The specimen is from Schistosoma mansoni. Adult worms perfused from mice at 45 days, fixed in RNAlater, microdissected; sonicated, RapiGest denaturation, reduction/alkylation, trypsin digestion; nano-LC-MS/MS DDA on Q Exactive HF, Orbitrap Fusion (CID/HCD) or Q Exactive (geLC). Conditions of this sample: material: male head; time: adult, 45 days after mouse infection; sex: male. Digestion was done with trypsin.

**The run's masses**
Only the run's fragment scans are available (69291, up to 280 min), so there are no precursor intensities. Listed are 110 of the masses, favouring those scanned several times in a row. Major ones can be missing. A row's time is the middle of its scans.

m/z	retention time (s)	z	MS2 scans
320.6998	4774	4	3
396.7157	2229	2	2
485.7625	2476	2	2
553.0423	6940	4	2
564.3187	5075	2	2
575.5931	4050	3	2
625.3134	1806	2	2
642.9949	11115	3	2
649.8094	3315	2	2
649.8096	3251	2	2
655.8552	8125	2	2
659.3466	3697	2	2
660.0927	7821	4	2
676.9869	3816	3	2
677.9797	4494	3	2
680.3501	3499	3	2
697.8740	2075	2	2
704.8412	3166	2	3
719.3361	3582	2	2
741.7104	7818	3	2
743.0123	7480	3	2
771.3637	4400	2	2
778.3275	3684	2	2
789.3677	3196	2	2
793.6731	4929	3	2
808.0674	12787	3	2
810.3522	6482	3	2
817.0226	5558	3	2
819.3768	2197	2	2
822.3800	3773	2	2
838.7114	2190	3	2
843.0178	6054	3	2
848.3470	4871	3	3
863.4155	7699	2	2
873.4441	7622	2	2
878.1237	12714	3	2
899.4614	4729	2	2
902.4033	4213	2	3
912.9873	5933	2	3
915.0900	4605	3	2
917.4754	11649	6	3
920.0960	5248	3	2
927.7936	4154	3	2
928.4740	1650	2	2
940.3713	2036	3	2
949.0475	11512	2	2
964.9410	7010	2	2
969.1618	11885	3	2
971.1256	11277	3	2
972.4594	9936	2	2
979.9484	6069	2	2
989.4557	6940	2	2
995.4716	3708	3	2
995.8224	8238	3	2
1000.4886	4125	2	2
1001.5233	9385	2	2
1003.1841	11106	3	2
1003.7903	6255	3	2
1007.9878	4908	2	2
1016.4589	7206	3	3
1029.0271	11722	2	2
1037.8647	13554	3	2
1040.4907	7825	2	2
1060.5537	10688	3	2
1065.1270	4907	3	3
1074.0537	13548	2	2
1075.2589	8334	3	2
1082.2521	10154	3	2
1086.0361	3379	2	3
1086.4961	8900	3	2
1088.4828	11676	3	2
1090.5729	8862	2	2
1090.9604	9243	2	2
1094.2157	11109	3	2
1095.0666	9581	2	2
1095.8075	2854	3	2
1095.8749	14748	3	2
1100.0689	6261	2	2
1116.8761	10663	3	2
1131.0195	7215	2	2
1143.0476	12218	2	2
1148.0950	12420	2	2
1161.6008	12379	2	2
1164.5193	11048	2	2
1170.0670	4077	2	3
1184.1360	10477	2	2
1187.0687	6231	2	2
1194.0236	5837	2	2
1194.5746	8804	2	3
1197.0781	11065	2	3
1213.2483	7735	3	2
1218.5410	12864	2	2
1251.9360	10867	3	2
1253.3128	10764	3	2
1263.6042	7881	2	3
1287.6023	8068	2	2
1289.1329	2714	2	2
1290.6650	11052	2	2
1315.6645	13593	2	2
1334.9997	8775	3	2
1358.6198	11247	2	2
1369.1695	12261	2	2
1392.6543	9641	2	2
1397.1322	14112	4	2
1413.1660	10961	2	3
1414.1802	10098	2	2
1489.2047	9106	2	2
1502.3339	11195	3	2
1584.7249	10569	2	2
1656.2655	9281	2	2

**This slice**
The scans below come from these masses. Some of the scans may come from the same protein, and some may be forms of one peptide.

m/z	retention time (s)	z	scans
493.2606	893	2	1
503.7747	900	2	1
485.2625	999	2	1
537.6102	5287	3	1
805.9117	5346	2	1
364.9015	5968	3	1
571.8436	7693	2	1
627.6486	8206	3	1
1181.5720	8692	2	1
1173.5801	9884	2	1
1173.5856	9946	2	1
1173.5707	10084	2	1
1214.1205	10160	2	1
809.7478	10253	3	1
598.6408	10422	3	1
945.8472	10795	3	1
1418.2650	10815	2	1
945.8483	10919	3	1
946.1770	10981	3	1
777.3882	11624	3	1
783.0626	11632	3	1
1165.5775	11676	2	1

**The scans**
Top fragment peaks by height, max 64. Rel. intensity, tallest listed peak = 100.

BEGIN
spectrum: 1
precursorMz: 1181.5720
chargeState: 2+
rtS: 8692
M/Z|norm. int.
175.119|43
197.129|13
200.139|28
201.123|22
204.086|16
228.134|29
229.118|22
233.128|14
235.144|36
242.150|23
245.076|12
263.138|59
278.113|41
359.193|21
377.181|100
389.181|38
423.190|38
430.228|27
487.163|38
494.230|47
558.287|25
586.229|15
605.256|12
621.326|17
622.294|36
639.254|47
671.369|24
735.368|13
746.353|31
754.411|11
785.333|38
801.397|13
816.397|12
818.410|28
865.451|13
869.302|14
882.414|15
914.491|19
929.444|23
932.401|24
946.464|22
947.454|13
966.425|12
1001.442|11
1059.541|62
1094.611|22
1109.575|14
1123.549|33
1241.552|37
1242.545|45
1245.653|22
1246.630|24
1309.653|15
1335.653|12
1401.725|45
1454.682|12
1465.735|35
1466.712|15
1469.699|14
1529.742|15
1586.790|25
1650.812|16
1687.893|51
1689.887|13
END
Fragment matches:
mz,ion
423.190,y3 +M[Oxidation]EK
494.230,y4 +A
622.294,y5 +Q
735.368,y6 +I
882.414,y7 +M[Oxidation]
1123.549,y9 +LQ
1309.653,y11 +SV
1529.742,y13 +GY
263.138,b2 +VY
377.181,b3 +N
359.193,y3-CH4SO
430.228,y4-CH4SO
558.287,y5-CH4SO
605.256,y5-NH3
671.369,y6-CH4SO
818.410,y7-CH4SO
946.464,y8-CH4SO
1245.653,y11-CH4SO
1454.682,y12-H2O
1465.735,y13-CH4SO
1650.812,y15-CH4SO
816.397,b8-NH3
1335.653,b13-NH3
235.144,a2
Peptide matches:
- VYNLGTGQGYSVLQM[Oxidation]IQAM[Oxidation]EK (prob. 99%)
Protein: UDP-glucose 4-epimerase (G4VEM1)

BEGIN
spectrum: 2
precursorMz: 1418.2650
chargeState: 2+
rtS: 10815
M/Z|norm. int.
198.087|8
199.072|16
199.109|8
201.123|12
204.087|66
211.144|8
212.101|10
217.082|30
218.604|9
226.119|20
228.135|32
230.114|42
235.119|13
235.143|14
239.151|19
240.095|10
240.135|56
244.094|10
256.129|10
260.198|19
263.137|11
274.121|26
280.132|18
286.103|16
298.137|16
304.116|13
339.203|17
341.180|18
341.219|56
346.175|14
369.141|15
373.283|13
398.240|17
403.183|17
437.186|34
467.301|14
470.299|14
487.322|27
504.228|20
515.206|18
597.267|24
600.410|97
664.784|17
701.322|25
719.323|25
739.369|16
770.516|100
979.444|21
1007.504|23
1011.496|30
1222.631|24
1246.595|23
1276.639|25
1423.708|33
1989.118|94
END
Fragment matches:
mz,ion
260.198,y2 +LK
373.283,y3 +L
487.322,y4 +N
600.410,y5 +L
770.516,y7 +GI
1989.118,y17
403.183,b4
719.323,b7 +STQ
470.299,y4-NH3
256.129,b3-H2O
286.103,SES-H2O internal
304.116,SES internal
339.203,PIQ internal
341.219,ILN internal
398.240,GILN internal
467.301,QKPI internal
Peptide matches:
- SVSESTQKPIQYYNNNLVGILNLLK (prob. 90%)
Protein: UDP-glucose 4-epimerase (G4VEM1)

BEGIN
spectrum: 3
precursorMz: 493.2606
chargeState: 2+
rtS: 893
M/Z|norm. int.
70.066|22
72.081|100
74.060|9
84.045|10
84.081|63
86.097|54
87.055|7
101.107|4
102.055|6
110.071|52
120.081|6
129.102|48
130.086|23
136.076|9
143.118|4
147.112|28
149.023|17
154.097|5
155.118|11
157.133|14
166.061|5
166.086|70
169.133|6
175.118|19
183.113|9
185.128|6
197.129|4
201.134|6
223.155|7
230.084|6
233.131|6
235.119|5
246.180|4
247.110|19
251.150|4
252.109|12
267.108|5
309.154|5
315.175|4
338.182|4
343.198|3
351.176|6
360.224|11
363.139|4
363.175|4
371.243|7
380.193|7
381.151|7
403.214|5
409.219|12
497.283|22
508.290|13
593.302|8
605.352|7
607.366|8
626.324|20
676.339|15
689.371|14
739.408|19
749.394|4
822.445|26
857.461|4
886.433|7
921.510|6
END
Fragment matches:
mz,ion
147.112,y1 +K
246.180,y2 +V
360.224,y3 +N
497.283,y4 +H
626.324,y5 +E
739.408,y6 +I
247.110,b2 +VM[Oxidation]
129.102,y1-H2O
130.086,y1-NH3
343.198,y3-NH3
822.445,y7-CH4SO
183.113,b2-CH4SO
676.339,b6-CH4SO
351.176,HNV internal
363.139,EHN-H2O internal
380.193,IEH internal
381.151,EHN internal
72.081,imm(V)
84.045,imm(E-H2O)
84.081,imm(K-NH3)
86.097,imm(L/I)
87.055,imm(N)
101.107,imm(K)
102.055,imm(E)
110.071,imm(H)
Peptide matches:
- VM[Oxidation]IEHNVK (prob. 99%)
Protein: UDP-glucose 4-epimerase (G4VEM1)

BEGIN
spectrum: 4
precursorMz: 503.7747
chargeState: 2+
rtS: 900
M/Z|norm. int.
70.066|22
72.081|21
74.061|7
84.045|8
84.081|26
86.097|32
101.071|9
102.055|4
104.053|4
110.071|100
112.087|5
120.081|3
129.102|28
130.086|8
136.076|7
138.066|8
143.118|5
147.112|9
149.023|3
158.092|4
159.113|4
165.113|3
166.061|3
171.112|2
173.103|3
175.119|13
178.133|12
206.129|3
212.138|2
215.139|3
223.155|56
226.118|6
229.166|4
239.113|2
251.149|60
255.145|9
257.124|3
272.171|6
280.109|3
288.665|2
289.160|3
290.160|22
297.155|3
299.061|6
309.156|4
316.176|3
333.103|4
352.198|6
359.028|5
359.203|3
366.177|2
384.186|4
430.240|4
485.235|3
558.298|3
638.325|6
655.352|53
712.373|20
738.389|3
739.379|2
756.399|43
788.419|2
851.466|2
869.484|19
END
Fragment matches:
mz,ion
175.119,y1 +R
272.171,y2 +P
359.203,y3 +S
430.240,y4 +A
558.298,y5 +Q
655.352,y6 +P
756.399,y7 +T
869.484,y8 +L
251.149,b2 +HL
352.198,b3 +T
289.160,b5^2 +PQ
158.092,y1-NH3
255.145,y2-NH3
638.325,y6-NH3
738.389,y7-H2O
739.379,y7-NH3
851.466,y8-H2O
223.155,a2
215.139,LT internal
226.118,PQ internal
297.155,PQA internal
384.186,PQAS internal
70.066,imm(P)
74.061,imm(T)
84.045,imm(Q-NH3)
86.097,imm(L/I)
101.071,imm(Q)
110.071,imm(H)
112.087,imm(R-NH3)
Peptide matches:
- HLTPQASPR (prob. 99%)
Protein: Putative arp2/3 (A0A3Q0KL93)

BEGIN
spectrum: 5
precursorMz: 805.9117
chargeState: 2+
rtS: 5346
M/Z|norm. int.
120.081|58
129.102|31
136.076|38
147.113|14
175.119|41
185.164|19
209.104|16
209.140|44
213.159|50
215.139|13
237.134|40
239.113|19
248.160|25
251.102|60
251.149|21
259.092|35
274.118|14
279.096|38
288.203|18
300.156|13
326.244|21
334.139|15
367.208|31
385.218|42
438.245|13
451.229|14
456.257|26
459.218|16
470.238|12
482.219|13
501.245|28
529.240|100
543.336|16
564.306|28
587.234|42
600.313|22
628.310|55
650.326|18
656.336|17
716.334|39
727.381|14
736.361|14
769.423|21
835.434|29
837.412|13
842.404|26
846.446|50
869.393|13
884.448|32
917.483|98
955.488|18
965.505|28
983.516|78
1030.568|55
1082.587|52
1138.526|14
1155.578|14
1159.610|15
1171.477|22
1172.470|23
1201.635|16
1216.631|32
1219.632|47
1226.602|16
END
Fragment matches:
mz,ion
147.113,y1 +K
248.160,y2 +T
385.218,y3 +H
456.257,y4 +A
656.336,y6 +AE
769.423,y7 +L
884.448,y8 +D
983.516,y9 +V
1082.587,y10 +V
1219.632,y11 +H
279.096,b2 +DY
529.240,b4 +IH
628.310,b5 +V
727.381,b6 +V
842.404,b7 +D
955.488,b8 +L
1155.578,b10 +AE
1226.602,b11 +A
129.102,y1-H2O
367.208,y3-H2O
438.245,y4-H2O
965.505,y9-H2O
1201.635,y11-H2O
251.102,a2
501.245,a4
600.313,a5
209.104,AH internal
209.140,HV-CO internal
237.134,HV internal
239.113,HT internal
251.149,IH internal
300.156,DLA internal
451.229,HVVD internal
136.076,imm(Y)
Peptide matches:
- DYIHVVDLAEAHTK (prob. 99%)
Protein: UDP-glucose 4-epimerase (G4VEM1)

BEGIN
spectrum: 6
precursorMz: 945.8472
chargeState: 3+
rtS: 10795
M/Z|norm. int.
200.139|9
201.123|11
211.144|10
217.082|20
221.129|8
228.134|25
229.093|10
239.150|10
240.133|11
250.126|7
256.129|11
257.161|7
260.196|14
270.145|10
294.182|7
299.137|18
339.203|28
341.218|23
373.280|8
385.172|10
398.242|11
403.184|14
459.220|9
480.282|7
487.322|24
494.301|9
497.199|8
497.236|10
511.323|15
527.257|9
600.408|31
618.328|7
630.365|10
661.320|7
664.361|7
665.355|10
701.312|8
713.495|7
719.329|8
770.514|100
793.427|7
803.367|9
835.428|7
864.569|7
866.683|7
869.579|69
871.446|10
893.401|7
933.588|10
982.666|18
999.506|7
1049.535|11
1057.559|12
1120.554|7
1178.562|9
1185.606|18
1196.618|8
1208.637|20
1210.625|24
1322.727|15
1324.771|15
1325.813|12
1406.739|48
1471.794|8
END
The same neutral mass as scan 2, in a different charge state and at about the same time. Shared peaks include scan 2's b4, b7, y2, y3, y4, y5 and y7.
Fragment matches:
mz,ion
260.196,y2 +LK
373.280,y3 +L
487.322,y4 +N
600.408,y5 +L
713.495,y6 +I
770.514,y7 +G
869.579,y8 +V
982.666,y9 +L
1324.771,y12 +NNN
403.184,b4
719.329,b7 +STQ
1057.559,b10 +KPI
1185.606,b11 +Q
256.129,b3-H2O
385.172,b4-H2O
701.312,b7-H2O
339.203,PIQ internal
341.218,ILN internal
398.242,GILN internal
Peptide matches:
- SVSESTQKPIQYYNNNLVGILNLLK (prob. 99%)
Protein: UDP-glucose 4-epimerase (G4VEM1)

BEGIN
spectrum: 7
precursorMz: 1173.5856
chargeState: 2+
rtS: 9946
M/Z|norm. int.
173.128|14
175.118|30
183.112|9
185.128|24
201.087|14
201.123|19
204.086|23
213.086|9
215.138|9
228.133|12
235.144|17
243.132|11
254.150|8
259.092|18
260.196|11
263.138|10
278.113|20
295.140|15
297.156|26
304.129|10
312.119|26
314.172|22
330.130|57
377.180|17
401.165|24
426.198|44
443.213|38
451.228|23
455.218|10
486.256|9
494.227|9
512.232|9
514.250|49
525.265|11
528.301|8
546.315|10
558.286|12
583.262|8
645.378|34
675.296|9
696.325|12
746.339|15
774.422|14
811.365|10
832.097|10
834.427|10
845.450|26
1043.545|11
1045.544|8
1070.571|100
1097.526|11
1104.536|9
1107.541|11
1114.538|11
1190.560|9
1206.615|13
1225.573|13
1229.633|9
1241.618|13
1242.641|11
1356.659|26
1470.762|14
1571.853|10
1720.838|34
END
Against scan 1, the neutral mass is about 15.97 Da lighter. The peaks in common include scan 1's b2, b3 and y4.
Fragment matches:
mz,ion
494.227,y4
1107.541,y9
1206.615,y10 +V
263.138,b2 +VY
377.180,b3 +N
558.286,y5-CH4SO
1043.545,y9-CH4SO
235.144,a2
Peptide matches:
- VYNLGTGQGYSVLQMIQAM[Oxidation]EK (prob. 85%)
Protein: UDP-glucose 4-epimerase (G4VEM1)

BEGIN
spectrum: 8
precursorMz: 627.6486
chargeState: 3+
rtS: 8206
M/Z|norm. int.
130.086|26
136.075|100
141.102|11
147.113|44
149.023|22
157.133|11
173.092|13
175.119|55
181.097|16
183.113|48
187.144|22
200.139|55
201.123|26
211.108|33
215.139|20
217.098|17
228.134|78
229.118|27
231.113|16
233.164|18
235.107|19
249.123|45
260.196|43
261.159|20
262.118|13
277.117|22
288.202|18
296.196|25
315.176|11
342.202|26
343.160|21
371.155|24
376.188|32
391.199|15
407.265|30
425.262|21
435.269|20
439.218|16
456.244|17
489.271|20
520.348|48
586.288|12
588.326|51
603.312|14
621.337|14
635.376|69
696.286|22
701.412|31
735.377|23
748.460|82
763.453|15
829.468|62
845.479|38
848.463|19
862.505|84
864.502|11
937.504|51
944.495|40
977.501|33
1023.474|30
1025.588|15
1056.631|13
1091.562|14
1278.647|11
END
Fragment matches:
mz,ion
175.119,y1 +R
288.202,y2 +L
425.262,y3 +H
588.326,y4 +Y
701.412,y5 +I
829.468,y7 +GA
944.495,y8 +D
1091.562,y9 +F
262.118,b2 +FN
136.075,imm(Y)
Peptide matches:
- FNQTLADFDGAIYHLR (prob. 99%)
Protein: Putative arp2/3 (A0A3Q0KL93)

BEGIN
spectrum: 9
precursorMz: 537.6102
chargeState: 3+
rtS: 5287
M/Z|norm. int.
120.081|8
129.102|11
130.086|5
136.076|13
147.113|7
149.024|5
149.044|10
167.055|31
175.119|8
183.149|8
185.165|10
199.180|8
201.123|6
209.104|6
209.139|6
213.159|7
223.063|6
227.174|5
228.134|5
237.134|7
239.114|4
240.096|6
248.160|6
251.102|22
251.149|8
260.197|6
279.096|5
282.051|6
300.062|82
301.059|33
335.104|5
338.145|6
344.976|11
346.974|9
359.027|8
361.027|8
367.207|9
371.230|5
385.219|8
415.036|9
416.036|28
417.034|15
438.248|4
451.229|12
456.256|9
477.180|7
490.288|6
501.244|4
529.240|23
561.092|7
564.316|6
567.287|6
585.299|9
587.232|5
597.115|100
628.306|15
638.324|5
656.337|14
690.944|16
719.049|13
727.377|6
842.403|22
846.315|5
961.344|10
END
Same neutral mass as scan 5, at another charge. The peaks in common include that scan's b5, b6, b7, y1, y2, y3, y4 and y6.
Fragment matches:
mz,ion
147.113,y1 +K
248.160,y2 +T
385.219,y3 +H
456.256,y4 +A
585.299,y5 +E
656.337,y6 +A
279.096,b2 +DY
529.240,b4 +IH
628.306,b5 +V
727.377,b6 +V
842.403,b7 +D
129.102,y1-H2O
130.086,y1-NH3
367.207,y3-H2O
438.248,y4-H2O
567.287,y5-H2O
638.324,y6-H2O
251.102,a2
501.244,a4
338.145,EAH internal
451.229,HVVD internal
136.076,imm(Y)
Peptide matches:
- DYIHVVDLAEAHTK (prob. 99%)
Protein: UDP-glucose 4-epimerase (G4VEM1)

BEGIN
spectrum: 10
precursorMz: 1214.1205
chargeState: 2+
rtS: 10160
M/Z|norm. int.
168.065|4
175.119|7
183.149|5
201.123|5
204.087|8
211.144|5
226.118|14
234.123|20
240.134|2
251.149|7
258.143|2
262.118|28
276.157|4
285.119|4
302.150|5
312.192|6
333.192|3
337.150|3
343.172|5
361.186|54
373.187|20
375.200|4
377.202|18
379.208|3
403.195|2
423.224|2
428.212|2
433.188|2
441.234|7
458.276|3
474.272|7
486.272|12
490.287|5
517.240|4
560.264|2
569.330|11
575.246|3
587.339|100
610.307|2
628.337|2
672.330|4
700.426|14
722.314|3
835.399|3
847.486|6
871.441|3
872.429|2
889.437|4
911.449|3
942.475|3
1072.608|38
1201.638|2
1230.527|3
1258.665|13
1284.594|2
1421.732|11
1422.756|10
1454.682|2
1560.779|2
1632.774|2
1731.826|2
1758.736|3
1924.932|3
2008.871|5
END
Fragment matches:
mz,ion
276.157,y2 +EK
377.202,y3 +T
490.287,y4 +L
587.339,y5 +P
700.426,y6 +L
847.486,y7 +F
1072.608,y9 +PQ
1201.638,y10 +E
1258.665,y11 +G
1421.732,y12 +Y
262.118,b2 +NF
361.186,b3 +V
474.272,b4 +L
258.143,y2-H2O
569.330,y5-H2O
343.172,b3-H2O
889.437,b9-H2O
234.123,a2
333.192,a3
183.149,LP-CO internal
201.123,LS internal
211.144,LP internal
226.118,PQ internal
312.192,PLT internal
373.187,PQF internal
441.234,PLTE internal
486.272,PQFL internal
Peptide matches:
- NFVLSSSATVYGEPQFLPLTEK (prob. 99%)
Protein: UDP-glucose 4-epimerase (G4VEM1)

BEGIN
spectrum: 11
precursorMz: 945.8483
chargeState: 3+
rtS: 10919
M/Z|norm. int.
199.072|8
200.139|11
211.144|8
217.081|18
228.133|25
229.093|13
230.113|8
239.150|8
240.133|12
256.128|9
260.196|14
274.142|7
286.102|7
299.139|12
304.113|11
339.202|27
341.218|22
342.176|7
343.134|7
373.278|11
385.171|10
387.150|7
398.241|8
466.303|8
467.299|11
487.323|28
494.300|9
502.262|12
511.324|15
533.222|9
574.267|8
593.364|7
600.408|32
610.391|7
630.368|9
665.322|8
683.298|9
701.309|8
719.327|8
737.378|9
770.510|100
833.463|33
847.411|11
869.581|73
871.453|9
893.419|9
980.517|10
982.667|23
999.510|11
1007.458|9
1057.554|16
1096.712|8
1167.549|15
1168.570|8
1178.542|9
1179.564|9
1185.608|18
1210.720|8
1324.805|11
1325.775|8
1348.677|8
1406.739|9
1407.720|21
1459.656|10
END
Same precursor as scan 6, but 2 min later. Recurring here: that scan's b11, y2, y3, y4, y5, y7, y8 and y9.
Fragment matches:
mz,ion
260.196,y2 +LK
373.278,y3 +L
487.323,y4 +N
600.408,y5 +L
770.510,y7 +GI
869.581,y8 +V
982.667,y9 +L
1096.712,y10 +N
1324.805,y12 +NN
274.142,b3 +SVS
719.327,b7
847.411,b8 +K
1057.554,b10 +PI
1185.608,b11 +Q
1348.677,b12 +Y
256.128,b3-H2O
385.171,b4-H2O
701.309,b7-H2O
1168.570,b11-NH3
199.072,SE-H2O internal
200.139,NL-CO internal
211.144,PI internal
217.081,SE internal
228.133,NL internal
229.093,NN internal
230.113,TQ internal
286.102,SES-H2O internal
304.113,SES internal
339.202,PIQ internal
341.218,ILN internal
342.176,NNL internal
343.134,NNN internal
398.241,GILN internal
467.299,QKPI internal
Peptide matches:
- SVSESTQKPIQYYNNNLVGILNLLK (prob. 99%)
Protein: UDP-glucose 4-epimerase (G4VEM1)

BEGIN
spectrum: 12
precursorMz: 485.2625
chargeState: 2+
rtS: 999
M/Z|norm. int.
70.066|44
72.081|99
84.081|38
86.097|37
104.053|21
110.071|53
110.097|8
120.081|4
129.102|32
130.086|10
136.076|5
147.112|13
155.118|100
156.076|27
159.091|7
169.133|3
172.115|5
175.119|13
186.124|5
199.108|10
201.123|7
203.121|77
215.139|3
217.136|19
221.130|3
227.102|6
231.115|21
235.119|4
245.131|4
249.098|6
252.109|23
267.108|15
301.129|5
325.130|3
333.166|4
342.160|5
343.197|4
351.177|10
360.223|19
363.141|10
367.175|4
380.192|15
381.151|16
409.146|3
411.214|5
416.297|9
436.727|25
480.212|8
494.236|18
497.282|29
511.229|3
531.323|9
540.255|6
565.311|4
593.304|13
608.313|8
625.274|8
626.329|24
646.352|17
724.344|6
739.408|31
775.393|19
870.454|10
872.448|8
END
Relative to scan 3, this peptide measures about 16.00 Da lighter. Recurring here: that scan's y1, y3, y4, y5 and y6. Shifted by that mass: that scan's b2 to 231.115.
Fragment matches:
mz,ion
147.112,y1 +K
360.223,y3 +NV
497.282,y4 +H
626.329,y5 +E
739.408,y6 +I
870.454,y7 +M
231.115,b2 +VM
724.344,b6
129.102,y1-H2O
130.086,y1-NH3
343.197,y3-NH3
608.313,y5-H2O
203.121,a2
217.136,MI-CO internal
245.131,MI internal
249.098,EH-H2O internal
252.109,HN internal
267.108,EH internal
351.177,HNV internal
363.141,EHN-H2O internal
380.192,IEH internal
381.151,EHN internal
494.236,IEHN internal
511.229,MIEH internal
72.081,imm(V)
84.081,imm(K-NH3)
86.097,imm(L/I)
104.053,imm(M)
110.071,imm(H)
Peptide matches:
- VMIEHNVK (prob. 99%)
Protein: UDP-glucose 4-epimerase (G4VEM1)
Likely also present: VPEDDLKR [z=2] - y1 175.119, y3 416.297, y4 531.323, y5 646.352, y6 775.393, y7 872.448

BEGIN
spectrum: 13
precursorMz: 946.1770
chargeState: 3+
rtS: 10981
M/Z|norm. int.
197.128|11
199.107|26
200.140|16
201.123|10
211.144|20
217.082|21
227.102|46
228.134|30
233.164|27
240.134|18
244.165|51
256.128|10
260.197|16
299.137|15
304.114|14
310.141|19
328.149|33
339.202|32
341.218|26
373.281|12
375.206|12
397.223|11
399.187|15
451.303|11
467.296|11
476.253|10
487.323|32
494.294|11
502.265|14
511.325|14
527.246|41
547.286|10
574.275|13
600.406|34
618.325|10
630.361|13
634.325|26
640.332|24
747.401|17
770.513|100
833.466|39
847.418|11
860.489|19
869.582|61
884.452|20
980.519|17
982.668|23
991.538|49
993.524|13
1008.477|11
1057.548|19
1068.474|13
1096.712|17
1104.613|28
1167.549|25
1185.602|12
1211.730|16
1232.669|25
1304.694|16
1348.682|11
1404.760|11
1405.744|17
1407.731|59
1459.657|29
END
Against scan 11, this peptide measures about 0.99 Da heavier. Recurring here: scan 11's y2, y3, y4, y5, y7, y8, y9 and y10.
Fragment matches:
mz,ion
260.197,y2 +LK
373.281,y3 +L
487.323,y4 +N
244.165,y4^2
600.406,y5 +L
770.513,y7 +GI
869.582,y8 +V
982.668,y9 +L
1096.712,y10 +N
1211.730,y11 +N[Deamidated]
847.418,b8
1057.548,b10 +PI
1185.602,b11 +Q
1348.682,b12 +Y
256.128,b3-H2O
304.114,SES internal
339.202,PIQ internal
341.218,ILN internal
467.296,QKPI internal
502.265,PIQY internal
Peptide matches:
- SVSESTQKPIQYYNN[Deamidated]NLVGILNLLK (prob. 80%)
- SVSESTQKPIQYYNNNLVGILNLLK with an M+1 precursor (prob. 10%)
- SVSESTQKPIQYYNNN[Deamidated]LVGILNLLK (prob. 5%)
Protein: UDP-glucose 4-epimerase (G4VEM1)

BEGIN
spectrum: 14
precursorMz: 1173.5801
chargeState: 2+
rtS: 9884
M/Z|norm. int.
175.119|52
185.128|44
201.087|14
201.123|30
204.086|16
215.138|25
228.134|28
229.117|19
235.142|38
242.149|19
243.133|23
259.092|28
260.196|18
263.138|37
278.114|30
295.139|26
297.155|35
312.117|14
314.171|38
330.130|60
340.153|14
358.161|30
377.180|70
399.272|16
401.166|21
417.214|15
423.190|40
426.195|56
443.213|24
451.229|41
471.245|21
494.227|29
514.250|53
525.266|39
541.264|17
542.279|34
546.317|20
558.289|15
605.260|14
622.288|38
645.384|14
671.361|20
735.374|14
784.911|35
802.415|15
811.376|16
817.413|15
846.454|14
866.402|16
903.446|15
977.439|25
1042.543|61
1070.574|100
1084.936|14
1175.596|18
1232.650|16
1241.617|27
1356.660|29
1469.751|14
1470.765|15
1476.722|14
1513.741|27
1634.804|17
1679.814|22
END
The same precursor as scan 7. Recurring here: that scan's b2, b3 and y4.
Fragment matches:
mz,ion
423.190,y3 +M[Oxidation]EK
494.227,y4 +A
622.288,y5 +Q
735.374,y6 +I
866.402,y7 +M
1513.741,y13
263.138,b2 +VY
377.180,b3 +N
558.289,y5-CH4SO
605.260,y5-NH3
802.415,y7-CH4SO
977.439,y8-NH3
235.142,a2
Peptide matches:
- VYNLGTGQGYSVLQMIQAM[Oxidation]EK (prob. 90%)
Protein: UDP-glucose 4-epimerase (G4VEM1)

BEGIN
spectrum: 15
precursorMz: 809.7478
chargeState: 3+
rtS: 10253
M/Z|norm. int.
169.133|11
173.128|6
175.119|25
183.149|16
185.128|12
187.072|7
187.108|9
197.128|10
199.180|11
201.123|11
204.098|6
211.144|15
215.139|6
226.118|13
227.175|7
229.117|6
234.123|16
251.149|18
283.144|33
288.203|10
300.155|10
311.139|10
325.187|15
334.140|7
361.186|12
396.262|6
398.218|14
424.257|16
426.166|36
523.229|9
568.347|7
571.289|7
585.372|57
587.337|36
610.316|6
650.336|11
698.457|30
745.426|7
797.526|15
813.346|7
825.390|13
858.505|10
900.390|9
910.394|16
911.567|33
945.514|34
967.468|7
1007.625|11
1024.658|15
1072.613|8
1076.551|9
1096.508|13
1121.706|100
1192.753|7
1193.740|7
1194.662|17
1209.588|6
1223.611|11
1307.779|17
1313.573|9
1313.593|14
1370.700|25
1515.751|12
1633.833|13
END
Same neutral mass as scan 10, at another charge, but 2 min later. Recurring here: that scan's b3, y5 and y9.
Fragment matches:
mz,ion
587.337,y5
424.257,y7^2 +FL
1072.613,y9 +PQ
361.186,b3 +NFV
1209.588,b12-NH3
234.123,a2
Peptide matches:
- NFVLSSSATVYGEPQFLPLTEK (prob. 60%)
Protein: UDP-glucose 4-epimerase (G4VEM1), if the peptide is right
Likely also present: YFDAPLNVIPISIR [z=2] - y1 175.119, y2 288.203, b2 311.139, b3 426.166, y5 585.372, y6 698.457, y7 797.526, y8 911.567, y9 1024.658, y10 1121.706

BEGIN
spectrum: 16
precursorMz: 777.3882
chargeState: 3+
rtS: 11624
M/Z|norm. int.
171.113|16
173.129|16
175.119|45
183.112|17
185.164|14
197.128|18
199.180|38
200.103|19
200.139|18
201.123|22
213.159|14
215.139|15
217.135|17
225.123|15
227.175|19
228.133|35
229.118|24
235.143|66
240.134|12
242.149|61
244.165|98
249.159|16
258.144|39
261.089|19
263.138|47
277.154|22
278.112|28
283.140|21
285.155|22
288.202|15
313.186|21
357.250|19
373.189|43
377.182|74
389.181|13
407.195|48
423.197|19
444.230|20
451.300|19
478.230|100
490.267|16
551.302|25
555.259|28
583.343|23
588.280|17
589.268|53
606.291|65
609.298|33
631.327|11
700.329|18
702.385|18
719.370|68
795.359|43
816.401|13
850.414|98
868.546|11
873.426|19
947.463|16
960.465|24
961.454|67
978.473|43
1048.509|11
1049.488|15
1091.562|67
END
Compared with scan 14, this peptide measures about 16.00 Da lighter. Recurring here: scan 14's b2 and b3. Moved by the same mass: that scan's y3 to 407.195, y4 to 478.230, y5 to 606.291, y6 to 719.370, y7 to 850.414.
Fragment matches:
mz,ion
407.195,y3 +MEK
478.230,y4 +A
606.291,y5 +Q
719.370,y6 +I
850.414,y7 +M
978.473,y8 +Q
1091.562,y9 +L
263.138,b2 +VY
377.182,b3 +N
490.267,b4 +L
258.144,y2-H2O
389.181,y3-H2O
588.280,y5-H2O
589.268,y5-NH3
960.465,y8-H2O
961.454,y8-NH3
235.143,a2
171.113,LG internal
185.164,VL-CO internal
200.103,QA internal
200.139,NL-CO internal
213.159,VL internal
228.133,NL internal
242.149,LQ internal
261.089,ME internal
278.112,YN internal
285.155,NLG internal
313.186,IQA internal
373.189,LQM internal
Peptide matches:
- VYNLGTGQGYSVLQMIQAMEK (prob. 99%)
Protein: UDP-glucose 4-epimerase (G4VEM1)

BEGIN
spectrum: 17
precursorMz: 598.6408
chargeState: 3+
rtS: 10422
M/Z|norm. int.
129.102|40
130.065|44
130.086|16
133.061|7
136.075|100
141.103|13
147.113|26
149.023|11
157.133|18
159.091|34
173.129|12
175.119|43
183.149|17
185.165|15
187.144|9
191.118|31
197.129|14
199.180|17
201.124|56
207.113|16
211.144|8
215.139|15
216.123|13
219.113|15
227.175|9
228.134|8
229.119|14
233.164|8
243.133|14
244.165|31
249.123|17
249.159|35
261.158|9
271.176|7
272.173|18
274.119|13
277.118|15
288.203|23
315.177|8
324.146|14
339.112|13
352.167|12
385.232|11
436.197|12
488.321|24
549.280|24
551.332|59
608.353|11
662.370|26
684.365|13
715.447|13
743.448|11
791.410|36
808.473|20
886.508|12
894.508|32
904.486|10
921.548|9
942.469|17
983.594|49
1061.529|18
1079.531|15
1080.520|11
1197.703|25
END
Fragment matches:
mz,ion
175.119,y1 +R
288.203,y2 +L
488.321,y4 +IS
715.447,y6 +NI
229.119,b2 +DL
271.176,y2-NH3
201.124,a2
136.075,imm(Y)
159.091,imm(W)
Peptide matches:
- DLYTSDPTWNIISLR (prob. 90%)
Protein: UDP-glucose 4-epimerase (G4VEM1)

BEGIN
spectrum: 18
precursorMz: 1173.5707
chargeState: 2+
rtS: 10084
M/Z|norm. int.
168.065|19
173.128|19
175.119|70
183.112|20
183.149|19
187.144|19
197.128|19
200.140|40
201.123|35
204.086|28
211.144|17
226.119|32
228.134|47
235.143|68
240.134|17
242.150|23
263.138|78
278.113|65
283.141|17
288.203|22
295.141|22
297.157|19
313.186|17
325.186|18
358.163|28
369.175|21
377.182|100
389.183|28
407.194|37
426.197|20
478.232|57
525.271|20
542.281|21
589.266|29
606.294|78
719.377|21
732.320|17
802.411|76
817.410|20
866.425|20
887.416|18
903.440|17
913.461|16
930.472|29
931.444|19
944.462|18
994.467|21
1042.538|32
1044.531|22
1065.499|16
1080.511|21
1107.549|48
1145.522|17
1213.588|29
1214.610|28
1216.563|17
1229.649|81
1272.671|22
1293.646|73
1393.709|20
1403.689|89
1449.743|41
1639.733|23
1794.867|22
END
Same precursor as scan 7, but 2 min later. A modification may sit on another residue here, which would move the fragments between the two sites. The peaks in common include that scan's b2, b3 and y9.
Fragment matches:
mz,ion
407.194,y3 +MEK
478.232,y4 +A
606.294,y5 +Q
719.377,y6 +I
866.425,y7 +M[Oxidation]
994.467,y8 +Q
1107.549,y9 +L
1293.646,y11 +SV
263.138,b2 +VY
377.182,b3 +N
389.183,y3-H2O
589.266,y5-NH3
802.411,y7-CH4SO
930.472,y8-CH4SO
1229.649,y11-CH4SO
1449.743,y13-CH4SO
235.143,a2
313.186,IQA internal
Peptide matches:
- VYNLGTGQGYSVLQM[Oxidation]IQAMEK (prob. 99%)
Protein: UDP-glucose 4-epimerase (G4VEM1)

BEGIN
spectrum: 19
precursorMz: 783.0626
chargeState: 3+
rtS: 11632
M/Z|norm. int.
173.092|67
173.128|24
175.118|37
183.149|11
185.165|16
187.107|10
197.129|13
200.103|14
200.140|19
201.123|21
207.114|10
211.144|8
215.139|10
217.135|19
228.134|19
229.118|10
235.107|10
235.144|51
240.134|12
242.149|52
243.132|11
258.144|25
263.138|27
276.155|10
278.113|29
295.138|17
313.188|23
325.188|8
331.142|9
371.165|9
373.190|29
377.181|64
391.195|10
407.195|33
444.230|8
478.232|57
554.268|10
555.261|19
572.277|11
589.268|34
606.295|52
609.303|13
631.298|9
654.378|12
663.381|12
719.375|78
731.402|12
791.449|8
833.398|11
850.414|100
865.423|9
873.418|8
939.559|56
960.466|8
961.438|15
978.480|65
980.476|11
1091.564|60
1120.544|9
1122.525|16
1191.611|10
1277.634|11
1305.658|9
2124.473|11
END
Fragment matches:
mz,ion
276.155,y2 +EK
407.195,y3 +M
478.232,y4 +A
606.295,y5 +Q
719.375,y6 +I
263.138,b2 +VY
377.181,b3 +N
258.144,y2-H2O
589.268,y5-NH3
295.138,y5-NH3^2
1122.525,b11-H2O
235.144,a2
313.188,IQA internal
331.142,QAM internal
391.195,YNL internal
444.230,IQAM internal
Peptide matches:
- VYNLGTGQGYSVLQM[Oxidation]IQAMEK with an M+1 precursor (prob. 85%)
Protein: UDP-glucose 4-epimerase (G4VEM1)

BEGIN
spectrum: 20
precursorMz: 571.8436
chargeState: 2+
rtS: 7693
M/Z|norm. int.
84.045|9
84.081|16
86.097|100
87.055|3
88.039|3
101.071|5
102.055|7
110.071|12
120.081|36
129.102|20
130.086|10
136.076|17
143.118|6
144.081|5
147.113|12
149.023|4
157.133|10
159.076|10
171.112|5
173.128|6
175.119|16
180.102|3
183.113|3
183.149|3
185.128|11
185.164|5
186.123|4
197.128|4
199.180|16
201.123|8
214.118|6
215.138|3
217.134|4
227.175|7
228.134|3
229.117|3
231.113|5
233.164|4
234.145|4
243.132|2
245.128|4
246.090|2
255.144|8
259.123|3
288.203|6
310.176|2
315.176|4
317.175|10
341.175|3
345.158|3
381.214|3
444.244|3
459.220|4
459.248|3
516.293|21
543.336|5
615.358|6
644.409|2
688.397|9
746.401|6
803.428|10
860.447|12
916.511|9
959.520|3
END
Fragment matches:
mz,ion
175.119,y1 +R
288.203,y2 +L
688.397,y6
803.428,y7 +D
916.511,y8 +I
227.175,b2 +LL
199.180,a2
84.045,imm(E-H2O)
86.097,imm(L/I)
88.039,imm(D)
102.055,imm(E)
Peptide matches:
- LLIDSALELR (prob. 99%)
Protein: Putative aspartyl-tRNA synthetase (A0A3Q0KSJ5)

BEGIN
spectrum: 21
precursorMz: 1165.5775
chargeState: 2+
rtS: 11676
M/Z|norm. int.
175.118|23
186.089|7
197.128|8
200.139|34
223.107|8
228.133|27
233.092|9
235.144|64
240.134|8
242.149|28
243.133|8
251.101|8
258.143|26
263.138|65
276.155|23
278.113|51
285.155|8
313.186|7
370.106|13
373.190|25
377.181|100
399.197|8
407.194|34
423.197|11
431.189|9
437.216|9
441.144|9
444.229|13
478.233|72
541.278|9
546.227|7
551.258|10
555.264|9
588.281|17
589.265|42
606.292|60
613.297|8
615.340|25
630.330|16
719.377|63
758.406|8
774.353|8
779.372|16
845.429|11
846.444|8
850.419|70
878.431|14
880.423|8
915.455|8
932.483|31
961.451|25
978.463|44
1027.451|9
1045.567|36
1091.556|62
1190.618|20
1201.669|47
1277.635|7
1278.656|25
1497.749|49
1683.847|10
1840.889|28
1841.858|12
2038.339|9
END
Same neutral mass as scan 16, at another charge. Recurring here: that scan's b3, y3, y4, y5, y6, y7, y8 and y9.
Fragment matches:
mz,ion
276.155,y2 +EK
407.194,y3 +M
478.233,y4 +A
606.292,y5 +Q
719.377,y6 +I
850.419,y7 +M
978.463,y8 +Q
1091.556,y9 +L
1190.618,y10 +V
1277.635,y11 +S
1497.749,y13 +GY
1840.889,y17
263.138,b2 +VY
377.181,b3 +N
258.143,y2-H2O
588.281,y5-H2O
589.265,y5-NH3
961.451,y8-NH3
630.330,b6-H2O
235.144,a2
186.089,GQ internal
200.139,NL-CO internal
223.107,YS-CO internal
228.133,NL internal
233.092,YS-H2O internal
242.149,LQ internal
251.101,YS internal
278.113,YN internal
285.155,NLG internal
313.186,IQA internal
373.190,LQM internal
444.229,MIQA internal
Peptide matches:
- VYNLGTGQGYSVLQMIQAMEK (prob. 99%)
Protein: UDP-glucose 4-epimerase (G4VEM1)

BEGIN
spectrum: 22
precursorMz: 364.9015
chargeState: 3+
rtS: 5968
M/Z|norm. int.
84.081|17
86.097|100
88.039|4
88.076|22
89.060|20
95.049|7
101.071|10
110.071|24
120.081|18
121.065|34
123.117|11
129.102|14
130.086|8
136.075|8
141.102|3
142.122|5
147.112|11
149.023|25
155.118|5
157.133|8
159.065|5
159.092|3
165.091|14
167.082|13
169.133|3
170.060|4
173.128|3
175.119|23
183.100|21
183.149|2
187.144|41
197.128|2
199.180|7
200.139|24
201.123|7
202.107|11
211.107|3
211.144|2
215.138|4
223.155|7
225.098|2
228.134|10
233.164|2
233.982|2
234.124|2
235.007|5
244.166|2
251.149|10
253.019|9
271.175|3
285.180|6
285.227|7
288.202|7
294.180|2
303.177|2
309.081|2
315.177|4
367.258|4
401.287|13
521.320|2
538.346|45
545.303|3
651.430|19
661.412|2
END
Fragment matches:
mz,ion
175.119,y1 +R
288.202,y2 +L
401.287,y3 +I
538.346,y4 +H
651.430,y5 +I
215.138,b2 +TI
271.175,y2-NH3
521.320,y4-NH3
197.128,b2-H2O
187.144,a2
86.097,imm(L/I)
110.071,imm(H)
Peptide matches:
- TINLIHILR (prob. 99%)
Protein: Putative arp2/3 (A0A3Q0KL93)

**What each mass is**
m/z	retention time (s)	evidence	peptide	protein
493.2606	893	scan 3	VM[Oxidation]IEHNVK	UDP-glucose 4-epimerase (G4VEM1)
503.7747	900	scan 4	HLTPQASPR	Putative arp2/3 (A0A3Q0KL93)
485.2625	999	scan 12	VMIEHNVK	UDP-glucose 4-epimerase (G4VEM1)
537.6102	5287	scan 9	DYIHVVDLAEAHTK	UDP-glucose 4-epimerase (G4VEM1)
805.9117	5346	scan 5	DYIHVVDLAEAHTK	UDP-glucose 4-epimerase (G4VEM1)
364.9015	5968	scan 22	TINLIHILR	Putative arp2/3 (A0A3Q0KL93)
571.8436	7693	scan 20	LLIDSALELR	Putative aspartyl-tRNA synthetase (A0A3Q0KSJ5)
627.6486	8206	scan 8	FNQTLADFDGAIYHLR	Putative arp2/3 (A0A3Q0KL93)
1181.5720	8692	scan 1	VYNLGTGQGYSVLQM[Oxidation]IQAM[Oxidation]EK	UDP-glucose 4-epimerase (G4VEM1)
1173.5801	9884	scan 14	VYNLGTGQGYSVLQMIQAM[Oxidation]EK	UDP-glucose 4-epimerase (G4VEM1)
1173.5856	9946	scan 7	VYNLGTGQGYSVLQMIQAM[Oxidation]EK	UDP-glucose 4-epimerase (G4VEM1)
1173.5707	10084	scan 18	VYNLGTGQGYSVLQM[Oxidation]IQAMEK	UDP-glucose 4-epimerase (G4VEM1)
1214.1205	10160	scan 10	NFVLSSSATVYGEPQFLPLTEK	UDP-glucose 4-epimerase (G4VEM1)
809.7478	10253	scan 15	NFVLSSSATVYGEPQFLPLTEK (uncertain)	UDP-glucose 4-epimerase (G4VEM1), if the peptide is right
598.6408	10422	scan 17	DLYTSDPTWNIISLR	UDP-glucose 4-epimerase (G4VEM1)
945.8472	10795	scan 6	SVSESTQKPIQYYNNNLVGILNLLK	UDP-glucose 4-epimerase (G4VEM1)
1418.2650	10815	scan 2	SVSESTQKPIQYYNNNLVGILNLLK	UDP-glucose 4-epimerase (G4VEM1)
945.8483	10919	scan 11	SVSESTQKPIQYYNNNLVGILNLLK	UDP-glucose 4-epimerase (G4VEM1)
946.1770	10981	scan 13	SVSESTQKPIQYYNN[Deamidated]NLVGILNLLK (modification uncertain)	UDP-glucose 4-epimerase (G4VEM1)
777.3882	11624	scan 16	VYNLGTGQGYSVLQMIQAMEK	UDP-glucose 4-epimerase (G4VEM1)
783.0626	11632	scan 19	VYNLGTGQGYSVLQM[Oxidation]IQAMEK with an M+1 precursor	UDP-glucose 4-epimerase (G4VEM1)
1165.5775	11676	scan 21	VYNLGTGQGYSVLQMIQAMEK	UDP-glucose 4-epimerase (G4VEM1)

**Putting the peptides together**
- Scans 1, 2, 3, 5, 6, 7, 9, 10, 11, 12, 13, 14, 16, 17, 18, 19 and 21: 6 peptides of UDP-glucose 4-epimerase (G4VEM1). These scans cover residues 91-145, 168-182, 238-251 and 264-284 of its 350 residues. Scan 15 may belong here too.
- Scans 4, 8 and 22: 3 peptides of Putative arp2/3 (A0A3Q0KL93). These scans cover residues 31-46 and 235-252 of its 416 residues.